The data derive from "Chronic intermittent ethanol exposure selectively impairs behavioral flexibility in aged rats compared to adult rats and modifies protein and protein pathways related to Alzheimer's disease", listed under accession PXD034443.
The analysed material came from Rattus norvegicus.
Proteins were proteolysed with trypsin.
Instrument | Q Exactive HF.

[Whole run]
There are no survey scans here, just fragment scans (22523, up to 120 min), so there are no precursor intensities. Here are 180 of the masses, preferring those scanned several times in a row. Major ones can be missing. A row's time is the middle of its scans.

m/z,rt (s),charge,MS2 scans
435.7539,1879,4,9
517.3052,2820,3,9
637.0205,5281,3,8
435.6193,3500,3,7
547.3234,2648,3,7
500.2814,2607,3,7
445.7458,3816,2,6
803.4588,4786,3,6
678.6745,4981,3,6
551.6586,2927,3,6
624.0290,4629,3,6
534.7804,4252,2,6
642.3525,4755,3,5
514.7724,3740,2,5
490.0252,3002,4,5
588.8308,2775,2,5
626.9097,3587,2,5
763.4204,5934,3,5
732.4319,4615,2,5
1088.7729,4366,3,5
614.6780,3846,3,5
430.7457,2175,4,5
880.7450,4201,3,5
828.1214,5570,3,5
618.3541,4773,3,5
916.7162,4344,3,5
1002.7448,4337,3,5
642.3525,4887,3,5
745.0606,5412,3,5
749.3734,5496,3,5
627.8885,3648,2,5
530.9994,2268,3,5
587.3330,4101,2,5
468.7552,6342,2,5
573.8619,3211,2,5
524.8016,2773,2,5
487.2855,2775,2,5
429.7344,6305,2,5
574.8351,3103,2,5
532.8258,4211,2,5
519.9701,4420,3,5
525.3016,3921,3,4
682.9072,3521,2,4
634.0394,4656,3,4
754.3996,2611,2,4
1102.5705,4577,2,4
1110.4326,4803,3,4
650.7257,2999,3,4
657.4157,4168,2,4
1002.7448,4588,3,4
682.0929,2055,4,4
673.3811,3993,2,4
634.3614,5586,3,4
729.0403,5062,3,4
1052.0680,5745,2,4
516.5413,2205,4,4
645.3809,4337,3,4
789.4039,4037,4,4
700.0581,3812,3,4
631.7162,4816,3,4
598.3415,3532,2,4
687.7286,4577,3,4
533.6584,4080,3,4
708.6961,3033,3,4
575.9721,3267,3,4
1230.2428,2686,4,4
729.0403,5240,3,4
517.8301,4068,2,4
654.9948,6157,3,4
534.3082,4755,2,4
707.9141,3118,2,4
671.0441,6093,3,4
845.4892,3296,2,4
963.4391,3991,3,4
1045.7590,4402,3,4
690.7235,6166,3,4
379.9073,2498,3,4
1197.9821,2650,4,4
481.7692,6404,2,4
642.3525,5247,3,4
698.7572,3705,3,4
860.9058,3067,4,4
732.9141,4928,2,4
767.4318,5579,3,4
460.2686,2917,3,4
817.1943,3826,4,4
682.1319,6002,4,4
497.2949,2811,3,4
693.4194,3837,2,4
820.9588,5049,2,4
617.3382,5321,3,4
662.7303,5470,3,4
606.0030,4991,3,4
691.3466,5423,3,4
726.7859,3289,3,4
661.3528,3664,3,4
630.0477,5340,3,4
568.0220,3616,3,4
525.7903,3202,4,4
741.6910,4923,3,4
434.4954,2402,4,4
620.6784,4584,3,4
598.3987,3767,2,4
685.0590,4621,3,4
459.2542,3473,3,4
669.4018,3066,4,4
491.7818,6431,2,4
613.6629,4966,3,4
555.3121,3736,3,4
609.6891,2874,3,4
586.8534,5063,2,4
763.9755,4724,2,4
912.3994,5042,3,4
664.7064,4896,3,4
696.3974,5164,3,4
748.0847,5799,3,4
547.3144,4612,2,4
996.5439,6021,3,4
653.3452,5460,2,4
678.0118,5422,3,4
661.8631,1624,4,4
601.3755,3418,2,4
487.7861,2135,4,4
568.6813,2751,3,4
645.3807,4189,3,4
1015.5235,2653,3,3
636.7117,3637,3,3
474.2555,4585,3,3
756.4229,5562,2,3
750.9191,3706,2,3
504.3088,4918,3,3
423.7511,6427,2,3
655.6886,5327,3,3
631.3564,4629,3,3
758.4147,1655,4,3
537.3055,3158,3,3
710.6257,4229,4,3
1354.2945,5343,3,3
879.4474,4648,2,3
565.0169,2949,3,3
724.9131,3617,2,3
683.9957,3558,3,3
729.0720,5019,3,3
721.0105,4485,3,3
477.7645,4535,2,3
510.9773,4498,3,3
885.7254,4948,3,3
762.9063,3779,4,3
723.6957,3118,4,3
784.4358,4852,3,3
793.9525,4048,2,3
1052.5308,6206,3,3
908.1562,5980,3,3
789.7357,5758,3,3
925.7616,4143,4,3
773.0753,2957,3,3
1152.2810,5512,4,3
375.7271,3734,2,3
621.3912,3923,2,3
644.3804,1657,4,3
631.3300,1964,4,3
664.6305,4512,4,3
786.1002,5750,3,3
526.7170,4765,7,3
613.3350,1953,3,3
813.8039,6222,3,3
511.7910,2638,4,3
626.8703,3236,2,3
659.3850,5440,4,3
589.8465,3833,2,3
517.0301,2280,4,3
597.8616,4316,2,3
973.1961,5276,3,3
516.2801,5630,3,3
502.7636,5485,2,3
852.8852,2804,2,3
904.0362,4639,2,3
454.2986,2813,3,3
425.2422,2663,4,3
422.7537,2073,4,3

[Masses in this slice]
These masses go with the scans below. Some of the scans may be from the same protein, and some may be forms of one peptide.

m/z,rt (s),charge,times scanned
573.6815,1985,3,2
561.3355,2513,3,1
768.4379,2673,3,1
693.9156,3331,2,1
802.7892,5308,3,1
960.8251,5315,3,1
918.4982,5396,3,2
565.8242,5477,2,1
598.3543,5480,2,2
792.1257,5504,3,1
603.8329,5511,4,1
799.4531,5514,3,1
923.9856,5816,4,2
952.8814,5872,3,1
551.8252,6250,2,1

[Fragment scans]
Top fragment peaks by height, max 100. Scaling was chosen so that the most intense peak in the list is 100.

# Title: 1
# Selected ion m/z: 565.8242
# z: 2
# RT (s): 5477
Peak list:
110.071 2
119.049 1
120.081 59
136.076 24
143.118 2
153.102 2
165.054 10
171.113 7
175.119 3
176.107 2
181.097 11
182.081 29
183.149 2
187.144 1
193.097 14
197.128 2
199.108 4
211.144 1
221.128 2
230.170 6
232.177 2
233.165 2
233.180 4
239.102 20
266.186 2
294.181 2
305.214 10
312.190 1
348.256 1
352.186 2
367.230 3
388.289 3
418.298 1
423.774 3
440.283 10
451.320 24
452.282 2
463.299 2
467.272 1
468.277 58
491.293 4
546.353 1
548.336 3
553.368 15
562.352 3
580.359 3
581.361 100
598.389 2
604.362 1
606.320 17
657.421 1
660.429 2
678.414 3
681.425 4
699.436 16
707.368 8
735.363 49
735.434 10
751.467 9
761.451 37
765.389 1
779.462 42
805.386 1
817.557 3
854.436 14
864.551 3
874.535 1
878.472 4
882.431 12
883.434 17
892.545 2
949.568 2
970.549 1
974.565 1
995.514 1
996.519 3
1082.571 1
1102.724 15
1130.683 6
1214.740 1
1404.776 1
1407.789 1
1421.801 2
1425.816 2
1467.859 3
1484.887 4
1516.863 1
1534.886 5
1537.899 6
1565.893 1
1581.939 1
Interpretation: [TMTpro]-YLPTLGY
Assignment confidence: 98%
Source protein: Tyrosine--tRNA ligase, cytoplasmic (Yars1, Q4KM49)
Marked peaks: 136.076 is imm(Y); 143.118 is int. LG-28; 171.113 is int. LG; 181.097 is int. PT-18; 182.081 is y1; 183.149 is int. LP-28; 199.108 is int. PT; 211.144 is int. LP; 239.102 is y2; 294.181 is int. LPT-18; 305.214 is tag ion; 312.190 is int. LPT; 352.186 is y3; 440.283 is a1; 468.277 is b1; 553.368 is a2; 581.361 is b2; 678.414 is b3; 751.467 is a4; 761.451 is b4-18; 779.462 is b4; 864.551 is a5; 874.535 is b5-18; 892.545 is b5; 949.568 is b6

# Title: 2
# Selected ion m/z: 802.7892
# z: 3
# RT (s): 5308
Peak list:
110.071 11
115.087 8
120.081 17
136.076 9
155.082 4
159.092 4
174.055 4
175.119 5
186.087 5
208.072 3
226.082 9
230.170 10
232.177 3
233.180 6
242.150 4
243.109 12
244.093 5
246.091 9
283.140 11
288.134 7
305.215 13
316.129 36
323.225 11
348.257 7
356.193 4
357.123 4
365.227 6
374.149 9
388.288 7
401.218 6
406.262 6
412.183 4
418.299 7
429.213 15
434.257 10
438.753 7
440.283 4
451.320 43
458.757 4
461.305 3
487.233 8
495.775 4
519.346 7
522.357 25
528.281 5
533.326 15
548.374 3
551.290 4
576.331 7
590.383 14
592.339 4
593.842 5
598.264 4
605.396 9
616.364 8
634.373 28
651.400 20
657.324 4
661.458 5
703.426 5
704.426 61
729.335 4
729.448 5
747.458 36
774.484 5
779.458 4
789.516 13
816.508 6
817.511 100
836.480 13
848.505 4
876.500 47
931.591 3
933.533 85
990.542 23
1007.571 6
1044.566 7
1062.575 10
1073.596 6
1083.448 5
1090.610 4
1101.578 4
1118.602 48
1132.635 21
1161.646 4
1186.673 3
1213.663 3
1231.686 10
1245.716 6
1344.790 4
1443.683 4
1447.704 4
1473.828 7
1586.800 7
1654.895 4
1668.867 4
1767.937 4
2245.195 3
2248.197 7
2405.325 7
Interpretation: [TMTpro]-TLANLPW[Dioxidation]IVEPGQEAK[TMTpro]
Assignment confidence: 90%
Source protein: Ankyrin repeat and sterile alpha motif domain-containing protein 1B (Anks1b, P0C6S7)
Marked peaks: 155.082 is int. PG; 159.092 is imm(W); 186.087 is int. AN; 283.140 is int. PGQ; 288.134 is int. PW[Dioxidation]-28; 305.215 is tag ion; 316.129 is int. PW[Dioxidation]; 406.262 is b1; 412.183 is int. EPGQ; 429.213 is int. LPW[Dioxidation]; 451.320 is y1; 458.757 is y6-17^2+; 519.346 is b2; 522.357 is y2; 528.281 is int. PW[Dioxidation]IV; 590.383 is b3; 634.373 is y3-17; 651.400 is y3; 657.324 is int. PW[Dioxidation]IVE; 704.426 is b4; 779.458 is y4; 789.516 is a5; 817.511 is b5; 836.480 is y5; 933.533 is y6; 1044.566 is y7-18; 1062.575 is y7; 1132.635 is b7; 1161.646 is y8; 1245.716 is b8; 1344.790 is b9; 1473.828 is b10

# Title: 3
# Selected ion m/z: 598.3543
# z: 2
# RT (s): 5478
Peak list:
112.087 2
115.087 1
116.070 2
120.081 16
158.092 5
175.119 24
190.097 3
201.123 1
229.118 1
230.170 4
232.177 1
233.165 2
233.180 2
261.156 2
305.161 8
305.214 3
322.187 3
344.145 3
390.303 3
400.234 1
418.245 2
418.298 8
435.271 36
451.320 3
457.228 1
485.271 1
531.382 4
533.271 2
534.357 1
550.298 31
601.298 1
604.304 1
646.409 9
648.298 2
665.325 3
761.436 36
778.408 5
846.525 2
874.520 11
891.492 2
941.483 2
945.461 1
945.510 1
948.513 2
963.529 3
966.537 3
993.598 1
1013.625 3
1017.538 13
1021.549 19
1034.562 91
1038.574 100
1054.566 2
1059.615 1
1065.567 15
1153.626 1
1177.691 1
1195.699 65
Interpretation: [TMTpro]-LLDDLFR
Assignment confidence: 99%
Source protein: Apoptotic chromatin condensation inducer in the nucleus (Acin1, E9PST5)
Marked peaks: 112.087 is imm(R-17); 120.081 is imm(F); 158.092 is y1-17; 175.119 is y1; 305.161 is y2-17; 305.214 is tag ion; 322.187 is y2; 344.145 is int. LDD; 390.303 is a1; 418.245 is y3-17; 418.298 is b1; 435.271 is y3; 457.228 is int. LDDL; 531.382 is b2; 533.271 is y4-17; 550.298 is y4; 646.409 is b3; 648.298 is y5-17; 665.325 is y5; 761.436 is b4; 778.408 is y6; 846.525 is a5; 874.520 is b5; 1195.699 is parent

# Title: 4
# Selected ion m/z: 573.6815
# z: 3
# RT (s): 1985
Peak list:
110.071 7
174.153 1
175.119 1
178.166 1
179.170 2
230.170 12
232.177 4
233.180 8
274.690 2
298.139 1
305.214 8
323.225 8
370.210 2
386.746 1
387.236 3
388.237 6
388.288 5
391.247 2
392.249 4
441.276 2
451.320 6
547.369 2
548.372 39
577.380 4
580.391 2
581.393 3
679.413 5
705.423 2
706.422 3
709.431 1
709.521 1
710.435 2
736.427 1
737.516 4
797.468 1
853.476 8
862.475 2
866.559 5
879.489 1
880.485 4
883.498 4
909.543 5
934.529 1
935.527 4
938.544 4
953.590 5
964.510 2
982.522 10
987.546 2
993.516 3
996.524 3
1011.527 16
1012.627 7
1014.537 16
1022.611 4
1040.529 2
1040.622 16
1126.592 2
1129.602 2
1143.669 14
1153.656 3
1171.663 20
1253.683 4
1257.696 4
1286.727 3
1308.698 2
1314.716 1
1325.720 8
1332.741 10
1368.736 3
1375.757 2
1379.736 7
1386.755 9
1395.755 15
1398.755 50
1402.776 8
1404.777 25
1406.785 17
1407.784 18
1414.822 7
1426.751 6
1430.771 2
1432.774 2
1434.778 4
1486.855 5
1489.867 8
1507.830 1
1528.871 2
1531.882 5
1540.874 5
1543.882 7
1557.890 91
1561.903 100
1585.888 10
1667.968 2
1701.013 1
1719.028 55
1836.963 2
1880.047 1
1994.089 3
Interpretation: [TMTpro]-K[TMTpro]ESSMPK[TMTpro]
Assignment confidence: 99%
Source protein: Apoptotic chromatin condensation inducer in the nucleus (Acin1, E9PST5)
Marked peaks: 274.690 is y2^2+; 305.214 is tag ion; 451.320 is y1; 548.372 is y2; 679.413 is y3; 709.521 is a1; 737.516 is b1; 853.476 is y5; 866.559 is b2; 953.590 is b3; 964.510 is y6-18; 982.522 is y6; 1012.627 is a4; 1022.611 is b4-18; 1040.622 is b4; 1143.669 is a5; 1153.656 is b5-18; 1171.663 is b5; 1719.028 is parent

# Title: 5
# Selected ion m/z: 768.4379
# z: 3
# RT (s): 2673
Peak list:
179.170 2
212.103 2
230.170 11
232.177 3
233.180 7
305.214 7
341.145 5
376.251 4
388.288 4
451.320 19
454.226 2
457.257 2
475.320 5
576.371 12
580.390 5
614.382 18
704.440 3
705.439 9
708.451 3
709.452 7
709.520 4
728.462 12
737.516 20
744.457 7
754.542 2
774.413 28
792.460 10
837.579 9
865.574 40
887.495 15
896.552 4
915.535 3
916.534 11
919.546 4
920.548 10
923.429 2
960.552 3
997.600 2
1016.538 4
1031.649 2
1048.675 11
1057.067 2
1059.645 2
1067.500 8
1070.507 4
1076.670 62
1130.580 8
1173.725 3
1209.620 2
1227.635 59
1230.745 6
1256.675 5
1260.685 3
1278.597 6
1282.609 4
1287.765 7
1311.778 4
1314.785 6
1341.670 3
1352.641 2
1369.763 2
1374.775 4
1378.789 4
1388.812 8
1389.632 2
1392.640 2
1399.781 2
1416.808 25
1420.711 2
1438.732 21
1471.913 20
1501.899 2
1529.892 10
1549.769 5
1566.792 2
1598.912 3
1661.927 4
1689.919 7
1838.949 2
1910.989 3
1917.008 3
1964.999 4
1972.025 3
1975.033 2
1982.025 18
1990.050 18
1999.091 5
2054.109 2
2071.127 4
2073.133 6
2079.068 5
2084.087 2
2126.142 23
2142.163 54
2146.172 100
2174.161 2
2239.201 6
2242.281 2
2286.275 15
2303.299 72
Interpretation: [TMTpro]-K[TMTpro]QPNPGGELC[Carbamidomethyl]YK[TMTpro]
Assignment confidence: 99%
Source protein: Tubulin tyrosine ligase like 12 (Ttll12, D4A1Q9)
Marked peaks: 212.103 is int. PGG; 305.214 is tag ion; 341.145 is int. PGGE; 451.320 is y1; 454.226 is int. PGGEL; 614.382 is y2; 709.520 is a1; 737.516 is b1; 774.413 is y3; 837.579 is a2; 865.574 is b2; 887.495 is y4; 1016.538 is y5; 1048.675 is a4; 1059.645 is b4-17; 1076.670 is b4; 1130.580 is y7; 1173.725 is b5; 1209.620 is y8-18; 1227.635 is y8; 1230.745 is b6; 1287.765 is b7; 1341.670 is y9; 1388.812 is a8; 1399.781 is b8-17; 1416.808 is b8; 1420.711 is y10-18; 1438.732 is y10; 1501.899 is a9; 1529.892 is b9; 1549.769 is y11-17; 1566.792 is y11; 1661.927 is a10; 1689.919 is b10; 2303.299 is parent

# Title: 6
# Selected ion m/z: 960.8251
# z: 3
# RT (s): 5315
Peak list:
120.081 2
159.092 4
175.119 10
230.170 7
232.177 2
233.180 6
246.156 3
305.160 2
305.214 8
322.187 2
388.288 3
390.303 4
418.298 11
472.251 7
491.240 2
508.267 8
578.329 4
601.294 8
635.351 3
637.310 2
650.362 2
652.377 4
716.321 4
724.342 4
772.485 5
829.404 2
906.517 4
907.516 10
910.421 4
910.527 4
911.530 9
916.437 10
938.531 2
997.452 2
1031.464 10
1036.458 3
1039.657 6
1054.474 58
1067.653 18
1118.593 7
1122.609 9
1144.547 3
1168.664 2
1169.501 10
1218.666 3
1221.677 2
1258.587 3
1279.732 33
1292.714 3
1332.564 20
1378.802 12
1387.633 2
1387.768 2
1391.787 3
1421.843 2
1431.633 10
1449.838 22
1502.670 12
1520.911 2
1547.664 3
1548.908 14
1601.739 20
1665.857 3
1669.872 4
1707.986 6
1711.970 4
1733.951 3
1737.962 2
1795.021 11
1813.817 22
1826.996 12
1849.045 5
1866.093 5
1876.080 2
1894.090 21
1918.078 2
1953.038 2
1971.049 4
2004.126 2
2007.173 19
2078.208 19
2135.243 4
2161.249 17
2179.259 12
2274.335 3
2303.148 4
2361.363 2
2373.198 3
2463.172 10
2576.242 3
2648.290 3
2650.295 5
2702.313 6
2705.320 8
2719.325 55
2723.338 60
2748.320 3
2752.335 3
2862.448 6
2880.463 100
Interpretation: [TMTpro]-LC[Carbamidomethyl]GK[TMTpro]PDVAVYDGSWSEWFR
Assignment confidence: 99%
Source protein: Thiosulfate sulfurtransferase (Tst, P24329)
Marked peaks: 120.081 is imm(F); 159.092 is imm(W); 175.119 is y1; 305.160 is y2-17; 305.214 is tag ion; 322.187 is y2; 390.303 is a1; 418.298 is b1; 491.240 is y3-17; 508.267 is y3; 578.329 is b2; 635.351 is b3; 637.310 is y4; 650.362 is int. C[Carbamidomethyl]GK[TMTpro]; 716.321 is y11^2+; 724.342 is y5; 910.421 is y6; 997.452 is y7; 1036.458 is y8-18; 1039.657 is a4; 1054.474 is y8; 1067.653 is b4; 1169.501 is y9; 1279.732 is b6; 1332.564 is y10; 1378.802 is b7; 1421.843 is a8; 1431.633 is y11; 1449.838 is b8; 1502.670 is y12; 1520.911 is a9; 1548.908 is b9; 1601.739 is y13; 1711.970 is b10; 1813.817 is y15; 1826.996 is b11; 1953.038 is b13-18; 1971.049 is b13; 2303.148 is y17; 2373.198 is b16; 2463.172 is y18; 2880.463 is parent

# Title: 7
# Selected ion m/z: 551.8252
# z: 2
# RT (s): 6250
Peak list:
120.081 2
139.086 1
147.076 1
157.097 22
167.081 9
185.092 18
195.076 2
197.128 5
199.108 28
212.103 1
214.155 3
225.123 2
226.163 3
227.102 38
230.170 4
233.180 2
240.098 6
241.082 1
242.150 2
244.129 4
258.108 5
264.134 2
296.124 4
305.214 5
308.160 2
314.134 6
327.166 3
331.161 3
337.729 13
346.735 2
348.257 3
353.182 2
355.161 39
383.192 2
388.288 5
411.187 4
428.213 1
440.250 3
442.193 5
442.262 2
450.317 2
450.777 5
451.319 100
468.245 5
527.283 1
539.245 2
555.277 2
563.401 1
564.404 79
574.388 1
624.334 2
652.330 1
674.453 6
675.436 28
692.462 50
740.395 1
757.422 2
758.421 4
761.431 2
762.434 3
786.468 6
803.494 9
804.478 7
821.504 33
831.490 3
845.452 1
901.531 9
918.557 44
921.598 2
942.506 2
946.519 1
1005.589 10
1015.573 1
Interpretation: [Acetyl]-SASPGLPK[TMTpro]
Assignment confidence: 85%
Source protein: Protein SET (Set, Q63945) (or a close relative)
Marked peaks: 305.214 is tag ion; 442.193 is b5; 451.319 is y1; 527.283 is a6; 555.277 is b6; 624.334 is a7; 652.330 is b7

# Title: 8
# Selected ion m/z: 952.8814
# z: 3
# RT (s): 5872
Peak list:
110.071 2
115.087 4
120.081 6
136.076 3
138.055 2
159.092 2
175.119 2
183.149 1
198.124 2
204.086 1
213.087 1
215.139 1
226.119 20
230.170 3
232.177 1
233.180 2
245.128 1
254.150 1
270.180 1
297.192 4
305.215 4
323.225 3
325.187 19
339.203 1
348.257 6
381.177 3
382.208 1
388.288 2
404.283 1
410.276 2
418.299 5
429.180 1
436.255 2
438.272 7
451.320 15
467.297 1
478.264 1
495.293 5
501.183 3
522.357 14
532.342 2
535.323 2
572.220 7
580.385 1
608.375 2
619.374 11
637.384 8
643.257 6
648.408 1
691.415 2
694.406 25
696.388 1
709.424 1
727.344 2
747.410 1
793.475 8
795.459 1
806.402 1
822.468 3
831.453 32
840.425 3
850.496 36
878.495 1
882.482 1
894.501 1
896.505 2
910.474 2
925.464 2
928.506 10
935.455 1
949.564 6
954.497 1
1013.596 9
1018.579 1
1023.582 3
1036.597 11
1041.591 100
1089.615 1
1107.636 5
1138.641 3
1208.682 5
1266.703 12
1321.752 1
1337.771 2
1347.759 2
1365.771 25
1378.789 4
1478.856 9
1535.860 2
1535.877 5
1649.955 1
Interpretation: [TMTpro]-LGGSPDPLPQVIGLTASVGVGDAK[TMTpro]
Assignment confidence: 99%
Source protein: RNA helicase (Rig1, A0A8I6GKW7)
Marked peaks: 198.124 is int. PQ-28; 213.087 is int. PD; 215.139 is int. LT; 226.119 is int. PQ; 270.180 is int. VIG; 305.215 is tag ion; 325.187 is int. PQV; 339.203 is int. LPQ; 418.299 is b1; 436.255 is int. PLPQ; 438.272 is int. LPQV; 451.320 is y1; 495.293 is int. PQVIG; 522.357 is y2; 532.342 is b3; 535.323 is int. PLPQV; 608.375 is int. PQVIGL; 619.374 is b4; 637.384 is y3; 648.408 is int. PLPQVI; 694.406 is y4; 793.475 is y5; 831.453 is b6; 850.496 is y6; 928.506 is b7; 949.564 is y7; 1013.596 is y18^2+; 1018.579 is y8-18; 1023.582 is b8-18; 1036.597 is y8; 1041.591 is b8; 1089.615 is y9-18; 1107.636 is y9; 1138.641 is b9; 1208.682 is y10; 1266.703 is b10; 1337.771 is a11; 1347.759 is b11-18; 1365.771 is b11; 1378.789 is y12; 1478.856 is b12; 1535.877 is b13

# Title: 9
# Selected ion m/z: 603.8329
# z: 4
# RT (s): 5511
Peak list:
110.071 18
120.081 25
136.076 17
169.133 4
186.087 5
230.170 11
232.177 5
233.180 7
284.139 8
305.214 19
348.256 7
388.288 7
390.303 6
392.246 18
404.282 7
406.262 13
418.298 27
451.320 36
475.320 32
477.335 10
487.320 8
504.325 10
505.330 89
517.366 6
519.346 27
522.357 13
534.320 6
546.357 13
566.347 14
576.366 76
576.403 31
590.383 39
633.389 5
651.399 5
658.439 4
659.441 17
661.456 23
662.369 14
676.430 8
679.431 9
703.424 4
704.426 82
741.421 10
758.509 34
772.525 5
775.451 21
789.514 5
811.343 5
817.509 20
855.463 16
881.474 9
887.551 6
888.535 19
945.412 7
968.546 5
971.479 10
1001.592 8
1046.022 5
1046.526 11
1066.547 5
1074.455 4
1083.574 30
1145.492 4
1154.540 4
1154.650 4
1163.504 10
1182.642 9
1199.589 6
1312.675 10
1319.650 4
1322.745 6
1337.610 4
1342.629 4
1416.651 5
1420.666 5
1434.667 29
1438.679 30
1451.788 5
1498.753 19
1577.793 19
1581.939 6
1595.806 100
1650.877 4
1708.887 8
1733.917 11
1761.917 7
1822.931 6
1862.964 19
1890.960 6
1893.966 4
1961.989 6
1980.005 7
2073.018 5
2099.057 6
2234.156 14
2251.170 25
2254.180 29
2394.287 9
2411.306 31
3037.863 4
Relative to scan 2, the neutral mass is about 5.96 Da heavier. The peaks in common include that scan's b1, b2, b3, b4, b5, y1, y2 and y3.
Interpretation: [TMTpro]-TLANLPWIVEPGQEAK[TMTpro] with a calcium ion in place of two protons (+37.947 Da) (unlocalised)
Assignment confidence: 90%
Source protein: Ankyrin repeat and sterile alpha motif domain-containing protein 1B (Anks1b, P0C6S7)
Marked peaks: 305.214 is tag ion; 406.262 is b1; 451.320 is y1; 505.330 is y2-17; 519.346 is b2; 522.357 is y2; 590.383 is b3; 633.389 is y3-18; 651.399 is y3; 676.430 is a4; 704.426 is b4; 789.514 is a5; 817.509 is b5; 1199.589 is y8; 1312.675 is y9; 1498.753 is y10; 1577.793 is y11-18; 1595.806 is y11; 1708.887 is y12; 1733.917 is a13; 1761.917 is b13; 1822.931 is y13; 1862.964 is a14; 1890.960 is b14; 1893.966 is y14; 1961.989 is b15

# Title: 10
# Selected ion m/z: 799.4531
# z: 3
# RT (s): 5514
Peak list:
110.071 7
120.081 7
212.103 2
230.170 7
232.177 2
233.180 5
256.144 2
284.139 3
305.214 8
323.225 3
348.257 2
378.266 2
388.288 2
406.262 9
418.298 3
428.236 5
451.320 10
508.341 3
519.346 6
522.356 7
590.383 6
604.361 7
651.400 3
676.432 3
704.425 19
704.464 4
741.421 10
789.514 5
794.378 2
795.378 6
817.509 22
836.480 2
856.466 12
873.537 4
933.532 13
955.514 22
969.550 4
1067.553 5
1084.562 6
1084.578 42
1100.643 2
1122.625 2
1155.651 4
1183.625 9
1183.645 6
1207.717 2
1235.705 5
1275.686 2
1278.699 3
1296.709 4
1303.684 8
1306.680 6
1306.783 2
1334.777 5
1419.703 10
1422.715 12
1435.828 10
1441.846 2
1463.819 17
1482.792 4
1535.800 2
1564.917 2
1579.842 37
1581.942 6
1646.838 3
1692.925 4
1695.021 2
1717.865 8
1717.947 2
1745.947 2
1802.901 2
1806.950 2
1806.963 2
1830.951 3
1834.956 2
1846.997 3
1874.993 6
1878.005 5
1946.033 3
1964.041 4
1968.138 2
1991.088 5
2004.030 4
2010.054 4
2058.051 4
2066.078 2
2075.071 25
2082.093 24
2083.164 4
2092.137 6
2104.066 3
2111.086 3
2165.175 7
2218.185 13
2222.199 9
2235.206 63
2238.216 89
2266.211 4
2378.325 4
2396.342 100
Relative to scan 2, this peptide measures about 10.01 Da lighter. Shared peaks include scan 2's b3, b4, b5, y1, y2, y3, y5 and y6. Shifted by that mass: scan 2's b10 to 1463.819.
Interpretation: [TMTpro]-TLANLPWIVEPGQEAK[TMTpro] plus a sodium ion in place of a proton (+21.982 Da), site not determined
Assignment confidence: 90%
Source protein: Ankyrin repeat and sterile alpha motif domain-containing protein 1B (Anks1b, P0C6S7)
Marked peaks: 305.214 is tag ion; 378.266 is a1; 406.262 is b1; 451.320 is y1; 519.346 is b2; 522.356 is y2; 590.383 is b3; 651.400 is y3; 676.432 is a4; 704.425 is b4; 789.514 is a5; 817.509 is b5; 836.480 is y5; 933.532 is y6; 1084.562 is y7; 1100.643 is b7; 1183.625 is y8; 1278.699 is y9-18; 1296.709 is y9; 1435.828 is a10; 1463.819 is b10; 1482.792 is y10; 1579.842 is y11; 1692.925 is y12; 1717.947 is a13; 1745.947 is b13; 1806.963 is y13; 1846.997 is a14; 1874.993 is b14; 1878.005 is y14; 1946.033 is b15; 1991.088 is y15; 2396.342 is parent

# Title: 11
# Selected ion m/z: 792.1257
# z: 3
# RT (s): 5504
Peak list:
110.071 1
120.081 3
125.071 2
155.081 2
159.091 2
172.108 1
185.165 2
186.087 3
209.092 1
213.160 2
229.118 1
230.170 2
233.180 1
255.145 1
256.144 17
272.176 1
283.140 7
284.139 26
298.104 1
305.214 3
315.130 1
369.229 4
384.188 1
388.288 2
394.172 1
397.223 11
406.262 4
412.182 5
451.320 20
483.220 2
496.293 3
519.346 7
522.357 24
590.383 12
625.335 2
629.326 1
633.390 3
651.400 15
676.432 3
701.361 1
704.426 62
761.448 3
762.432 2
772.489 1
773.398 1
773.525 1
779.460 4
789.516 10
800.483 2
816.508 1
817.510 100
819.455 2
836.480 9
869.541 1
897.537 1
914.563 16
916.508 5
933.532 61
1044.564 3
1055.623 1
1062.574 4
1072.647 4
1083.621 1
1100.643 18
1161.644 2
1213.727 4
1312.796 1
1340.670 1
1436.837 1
Compared with scan 10, this peptide measures about 21.98 Da lighter. The peaks in common include scan 10's b4, b5, b7, y1, y2, y3, y5 and y6. Moved by the same mass: that scan's y7 to 1062.574, y8 to 1161.644.
Interpretation: [TMTpro]-TLANLPWIVEPGQEAK[TMTpro]
Assignment confidence: 99%
Source protein: Ankyrin repeat and sterile alpha motif domain-containing protein 1B (Anks1b, P0C6S7)
Marked peaks: 155.081 is int. PG; 159.091 is imm(W); 185.165 is int. IV-28; 186.087 is int. AN; 213.160 is int. IV; 229.118 is int. VE; 256.144 is int. PW-28; 283.140 is int. PGQ; 284.139 is int. PW; 305.214 is tag ion; 315.130 is int. GQE; 397.223 is int. LPW; 406.262 is b1; 412.182 is int. EPGQ; 451.320 is y1; 483.220 is int. PGQEA; 496.293 is int. PWIV; 519.346 is b2; 522.357 is y2; 590.383 is b3; 625.335 is int. PWIVE; 633.390 is y3-18; 651.400 is y3; 676.432 is a4; 704.426 is b4; 761.448 is y4-18; 762.432 is y4-17; 779.460 is y4; 789.516 is a5; 800.483 is b5-17; 817.510 is b5; 819.455 is y5-17; 836.480 is y5; 897.537 is b6-17; 914.563 is b6; 916.508 is y6-17; 933.532 is y6; 1044.564 is y7-18; 1062.574 is y7; 1072.647 is a7; 1083.621 is b7-17; 1100.643 is b7; 1161.644 is y8; 1213.727 is b8; 1312.796 is b9

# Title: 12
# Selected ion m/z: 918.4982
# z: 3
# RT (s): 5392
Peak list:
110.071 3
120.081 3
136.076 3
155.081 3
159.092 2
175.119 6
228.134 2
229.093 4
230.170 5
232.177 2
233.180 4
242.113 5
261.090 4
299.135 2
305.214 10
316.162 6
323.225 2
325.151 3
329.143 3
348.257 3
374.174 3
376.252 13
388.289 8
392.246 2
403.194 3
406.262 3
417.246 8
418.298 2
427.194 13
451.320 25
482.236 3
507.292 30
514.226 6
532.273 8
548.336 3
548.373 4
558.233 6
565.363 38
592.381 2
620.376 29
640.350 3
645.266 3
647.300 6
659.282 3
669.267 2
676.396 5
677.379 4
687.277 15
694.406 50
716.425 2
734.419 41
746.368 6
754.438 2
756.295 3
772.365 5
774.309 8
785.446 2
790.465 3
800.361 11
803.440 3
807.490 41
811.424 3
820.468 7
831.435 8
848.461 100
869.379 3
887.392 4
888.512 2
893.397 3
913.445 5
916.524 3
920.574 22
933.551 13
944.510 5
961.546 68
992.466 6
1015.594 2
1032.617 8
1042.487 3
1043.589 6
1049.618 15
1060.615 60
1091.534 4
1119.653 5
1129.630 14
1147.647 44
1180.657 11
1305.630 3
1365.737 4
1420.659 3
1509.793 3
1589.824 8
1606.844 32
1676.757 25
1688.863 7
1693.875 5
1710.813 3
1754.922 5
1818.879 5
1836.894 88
Interpretation: [TMTpro]-AMLNNLVSPGSGQMELLENK[TMTpro]
Assignment confidence: 99%
Source protein: Protein HTATIP2 (Htatip2, B0BNF8)
Marked peaks: 155.081 is int. PG; 228.134 is int. LN; 229.093 is int. NN; 242.113 is int. SPG; 261.090 is int. ME; 299.135 is int. PGSG; 305.214 is tag ion; 348.257 is a1; 374.174 is int. MEL; 376.252 is b1; 427.194 is int. PGSGQ; 451.320 is y1; 507.292 is b2; 548.336 is y2-17; 558.233 is int. PGSGQM; 565.363 is y2; 592.381 is a3; 620.376 is b3; 676.396 is y3-18; 677.379 is y3-17; 694.406 is y3; 734.419 is b4; 790.465 is y4-17; 807.490 is y4; 820.468 is a5; 831.435 is b5-17; 848.461 is b5; 920.574 is y5; 933.551 is a6; 961.546 is b6; 1032.617 is a7; 1043.589 is b7-17; 1049.618 is y6; 1060.615 is b7; 1119.653 is a8; 1129.630 is b8-18; 1147.647 is b8; 1180.657 is y7; 1365.737 is y9; 1509.793 is y11; 1589.824 is y12-17; 1606.844 is y12; 1693.875 is y13

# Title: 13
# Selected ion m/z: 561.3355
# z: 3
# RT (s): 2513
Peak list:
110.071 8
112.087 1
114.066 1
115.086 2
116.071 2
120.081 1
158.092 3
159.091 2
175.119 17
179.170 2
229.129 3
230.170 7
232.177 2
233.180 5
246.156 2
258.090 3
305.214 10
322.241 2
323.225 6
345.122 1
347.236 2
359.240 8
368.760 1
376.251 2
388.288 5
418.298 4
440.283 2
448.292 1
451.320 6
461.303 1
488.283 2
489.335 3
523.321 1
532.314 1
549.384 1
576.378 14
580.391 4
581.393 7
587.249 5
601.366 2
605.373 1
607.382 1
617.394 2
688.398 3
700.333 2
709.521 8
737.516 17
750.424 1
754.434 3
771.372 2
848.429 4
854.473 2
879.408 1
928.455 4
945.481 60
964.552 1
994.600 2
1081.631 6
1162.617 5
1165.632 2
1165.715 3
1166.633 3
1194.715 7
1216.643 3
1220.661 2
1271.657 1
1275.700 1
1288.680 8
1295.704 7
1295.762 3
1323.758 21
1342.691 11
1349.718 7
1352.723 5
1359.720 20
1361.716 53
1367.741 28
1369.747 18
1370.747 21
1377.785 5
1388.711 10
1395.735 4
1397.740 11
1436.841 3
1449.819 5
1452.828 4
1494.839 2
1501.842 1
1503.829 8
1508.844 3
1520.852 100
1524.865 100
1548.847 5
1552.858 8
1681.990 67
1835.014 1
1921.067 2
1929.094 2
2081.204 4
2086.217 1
Interpretation: [TMTpro]-K[TMTpro]PC[Carbamidomethyl]SLEIAR
Assignment confidence: 99%
Source protein: Ankyrin repeat and sterile alpha motif domain-containing protein 1B (Anks1b, P0C6S7)
Marked peaks: 112.087 is imm(R-17); 158.092 is y1-17; 175.119 is y1; 229.129 is y2-17; 246.156 is y2; 305.214 is tag ion; 345.122 is int. PC[Carbamidomethyl]S; 359.240 is y3; 488.283 is y4; 532.314 is b4-18^2+; 587.249 is int. PC[Carbamidomethyl]SLE; 601.366 is y5; 688.398 is y6; 700.333 is int. PC[Carbamidomethyl]SLEI; 709.521 is a1; 737.516 is b1; 848.429 is y7; 928.455 is y8-17; 945.481 is y8; 994.600 is b3; 1081.631 is b4; 1194.715 is b5; 1295.762 is a6; 1323.758 is b6; 1436.841 is b7; 1681.990 is parent

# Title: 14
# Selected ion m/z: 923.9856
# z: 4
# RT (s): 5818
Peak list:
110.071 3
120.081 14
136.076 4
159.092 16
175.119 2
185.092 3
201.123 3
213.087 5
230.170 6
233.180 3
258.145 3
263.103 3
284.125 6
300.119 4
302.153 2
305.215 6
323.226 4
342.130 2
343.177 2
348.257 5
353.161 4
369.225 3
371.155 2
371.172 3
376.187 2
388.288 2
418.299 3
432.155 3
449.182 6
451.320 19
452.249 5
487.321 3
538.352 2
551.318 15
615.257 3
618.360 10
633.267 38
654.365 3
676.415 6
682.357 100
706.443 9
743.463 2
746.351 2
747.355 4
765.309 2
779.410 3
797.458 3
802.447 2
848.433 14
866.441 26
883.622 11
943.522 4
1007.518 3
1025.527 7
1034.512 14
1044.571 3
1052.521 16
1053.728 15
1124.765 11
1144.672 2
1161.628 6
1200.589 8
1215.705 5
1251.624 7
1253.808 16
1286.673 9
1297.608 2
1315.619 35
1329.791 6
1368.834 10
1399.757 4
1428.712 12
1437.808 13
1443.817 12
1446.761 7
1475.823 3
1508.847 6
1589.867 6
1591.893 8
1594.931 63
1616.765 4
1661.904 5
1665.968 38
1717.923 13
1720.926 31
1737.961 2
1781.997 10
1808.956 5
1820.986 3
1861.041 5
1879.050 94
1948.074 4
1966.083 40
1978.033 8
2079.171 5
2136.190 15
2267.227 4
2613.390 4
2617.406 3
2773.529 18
Interpretation: [TMTpro]-M[Oxidation]VMPSWFDLMGLSPDAPEDEAGIK[TMTpro]K[TMTpro]
Assignment confidence: 99%
Source protein: Acyl-protein thioesterase 2 (Lypla2, Q9QYL8)
Marked peaks: 120.081 is imm(F); 159.092 is imm(W); 185.092 is int. PS; 201.123 is int. LS; 213.087 is int. PD; 258.145 is int. GLS; 263.103 is int. FD; 284.125 is int. PDA; 300.119 is int. SPD; 302.153 is int. LMG; 305.215 is tag ion; 342.130 is int. PED; 353.161 is int. PSW-18; 371.155 is int. SPDA; 371.172 is int. PSW; 376.187 is int. FDL; 449.182 is int. WFD; 451.320 is y1; 452.249 is b1; 487.321 is b2-64; 551.318 is b2; 618.360 is b3-64; 633.267 is int. PSWFD; 654.365 is a3; 682.357 is b3; 746.351 is int. PSWFDL; 779.410 is b4; 802.447 is b5-64; 848.433 is b5-18; 866.441 is b5; 883.622 is y2; 1034.512 is b6-18; 1052.521 is b6; 1053.728 is y4; 1124.765 is y5; 1253.808 is y6; 1368.834 is y7; 1594.931 is y9; 1665.968 is y10

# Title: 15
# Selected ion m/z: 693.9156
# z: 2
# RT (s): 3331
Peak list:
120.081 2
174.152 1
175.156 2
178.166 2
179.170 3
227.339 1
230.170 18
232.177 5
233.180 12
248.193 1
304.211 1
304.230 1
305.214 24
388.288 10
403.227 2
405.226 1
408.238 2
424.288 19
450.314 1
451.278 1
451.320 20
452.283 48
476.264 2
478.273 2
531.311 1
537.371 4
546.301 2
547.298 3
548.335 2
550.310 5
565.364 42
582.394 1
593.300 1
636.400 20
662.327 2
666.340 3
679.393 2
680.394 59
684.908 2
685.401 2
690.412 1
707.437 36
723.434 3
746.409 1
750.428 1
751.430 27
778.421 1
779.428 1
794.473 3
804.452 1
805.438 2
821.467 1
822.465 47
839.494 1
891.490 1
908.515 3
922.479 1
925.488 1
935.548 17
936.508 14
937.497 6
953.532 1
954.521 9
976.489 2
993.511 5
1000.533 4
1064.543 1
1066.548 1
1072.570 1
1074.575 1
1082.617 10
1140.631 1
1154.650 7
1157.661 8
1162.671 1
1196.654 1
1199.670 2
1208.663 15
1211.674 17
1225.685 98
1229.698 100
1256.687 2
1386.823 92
Interpretation: [TMTpro]-FIDAANK[TMTpro]
Assignment confidence: 99%
Source protein: Ankyrin repeat and sterile alpha motif domain-containing protein 1B (Anks1b, P0C6S7)
Marked peaks: 120.081 is imm(F); 305.214 is tag ion; 424.288 is a1; 451.320 is y1; 452.283 is b1; 537.371 is a2; 548.335 is y2-17; 565.364 is b2; 636.400 is y3; 680.394 is b3; 684.908 is parent-18^2+; 685.401 is parent-17^2+; 690.412 is y4-17; 707.437 is y4; 723.434 is a4; 751.430 is b4; 794.473 is a5; 804.452 is b5-18; 805.438 is y5-17; 822.465 is b5; 908.515 is a6; 935.548 is y6; 936.508 is b6; 1386.823 is parent

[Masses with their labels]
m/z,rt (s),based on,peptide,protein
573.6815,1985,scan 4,[TMTpro]-K[TMTpro]ESSMPK[TMTpro],Acin1
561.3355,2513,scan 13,[TMTpro]-K[TMTpro]PC[Carbamidomethyl]SLEIAR,Anks1b
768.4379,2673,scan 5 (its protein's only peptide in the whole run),[TMTpro]-K[TMTpro]QPNPGGELC[Carbamidomethyl]YK[TMTpro],Ttll12 (rests on one peptide)
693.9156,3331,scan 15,[TMTpro]-FIDAANK[TMTpro],Anks1b
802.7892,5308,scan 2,[TMTpro]-TLANLPW[Dioxidation]IVEPGQEAK[TMTpro],Anks1b
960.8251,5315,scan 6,[TMTpro]-LC[Carbamidomethyl]GK[TMTpro]PDVAVYDGSWSEWFR,Tst
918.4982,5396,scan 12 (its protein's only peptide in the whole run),[TMTpro]-AMLNNLVSPGSGQMELLENK[TMTpro],Htatip2 (rests on one peptide)
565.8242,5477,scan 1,[TMTpro]-YLPTLGY,Yars1
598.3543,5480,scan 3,[TMTpro]-LLDDLFR,Acin1
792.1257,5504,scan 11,[TMTpro]-TLANLPWIVEPGQEAK[TMTpro],Anks1b
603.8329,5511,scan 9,[TMTpro]-TLANLPWIVEPGQEAK[TMTpro] with a calcium ion in place of two protons (+37.947 Da); the site is not settled,Anks1b
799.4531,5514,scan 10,"[TMTpro]-TLANLPWIVEPGQEAK[TMTpro] plus a sodium ion in place of a proton (+21.982 Da), site not determined",Anks1b
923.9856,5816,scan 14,[TMTpro]-M[Oxidation]VMPSWFDLMGLSPDAPEDEAGIK[TMTpro]K[TMTpro],Lypla2
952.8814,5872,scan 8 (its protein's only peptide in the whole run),[TMTpro]-LGGSPDPLPQVIGLTASVGVGDAK[TMTpro],Rig1 (rests on one peptide)
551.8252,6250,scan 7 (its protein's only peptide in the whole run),[Acetyl]-SASPGLPK[TMTpro],Set (or a close relative) (rests on one peptide)

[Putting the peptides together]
- Scans 2, 9, 10, 11, 13 and 15: 3 peptides of Ankyrin repeat and sterile alpha motif domain-containing protein 1B (Anks1b, P0C6S7). These scans cover residues 466-474, 1116-1122 and 1233-1248 of its 1260 residues.
- Scans 3 and 4: 2 peptides of Apoptotic chromatin condensation inducer in the nucleus (Acin1, E9PST5). These scans cover residues 813-819 and 1210-1216 of its 1339 residues.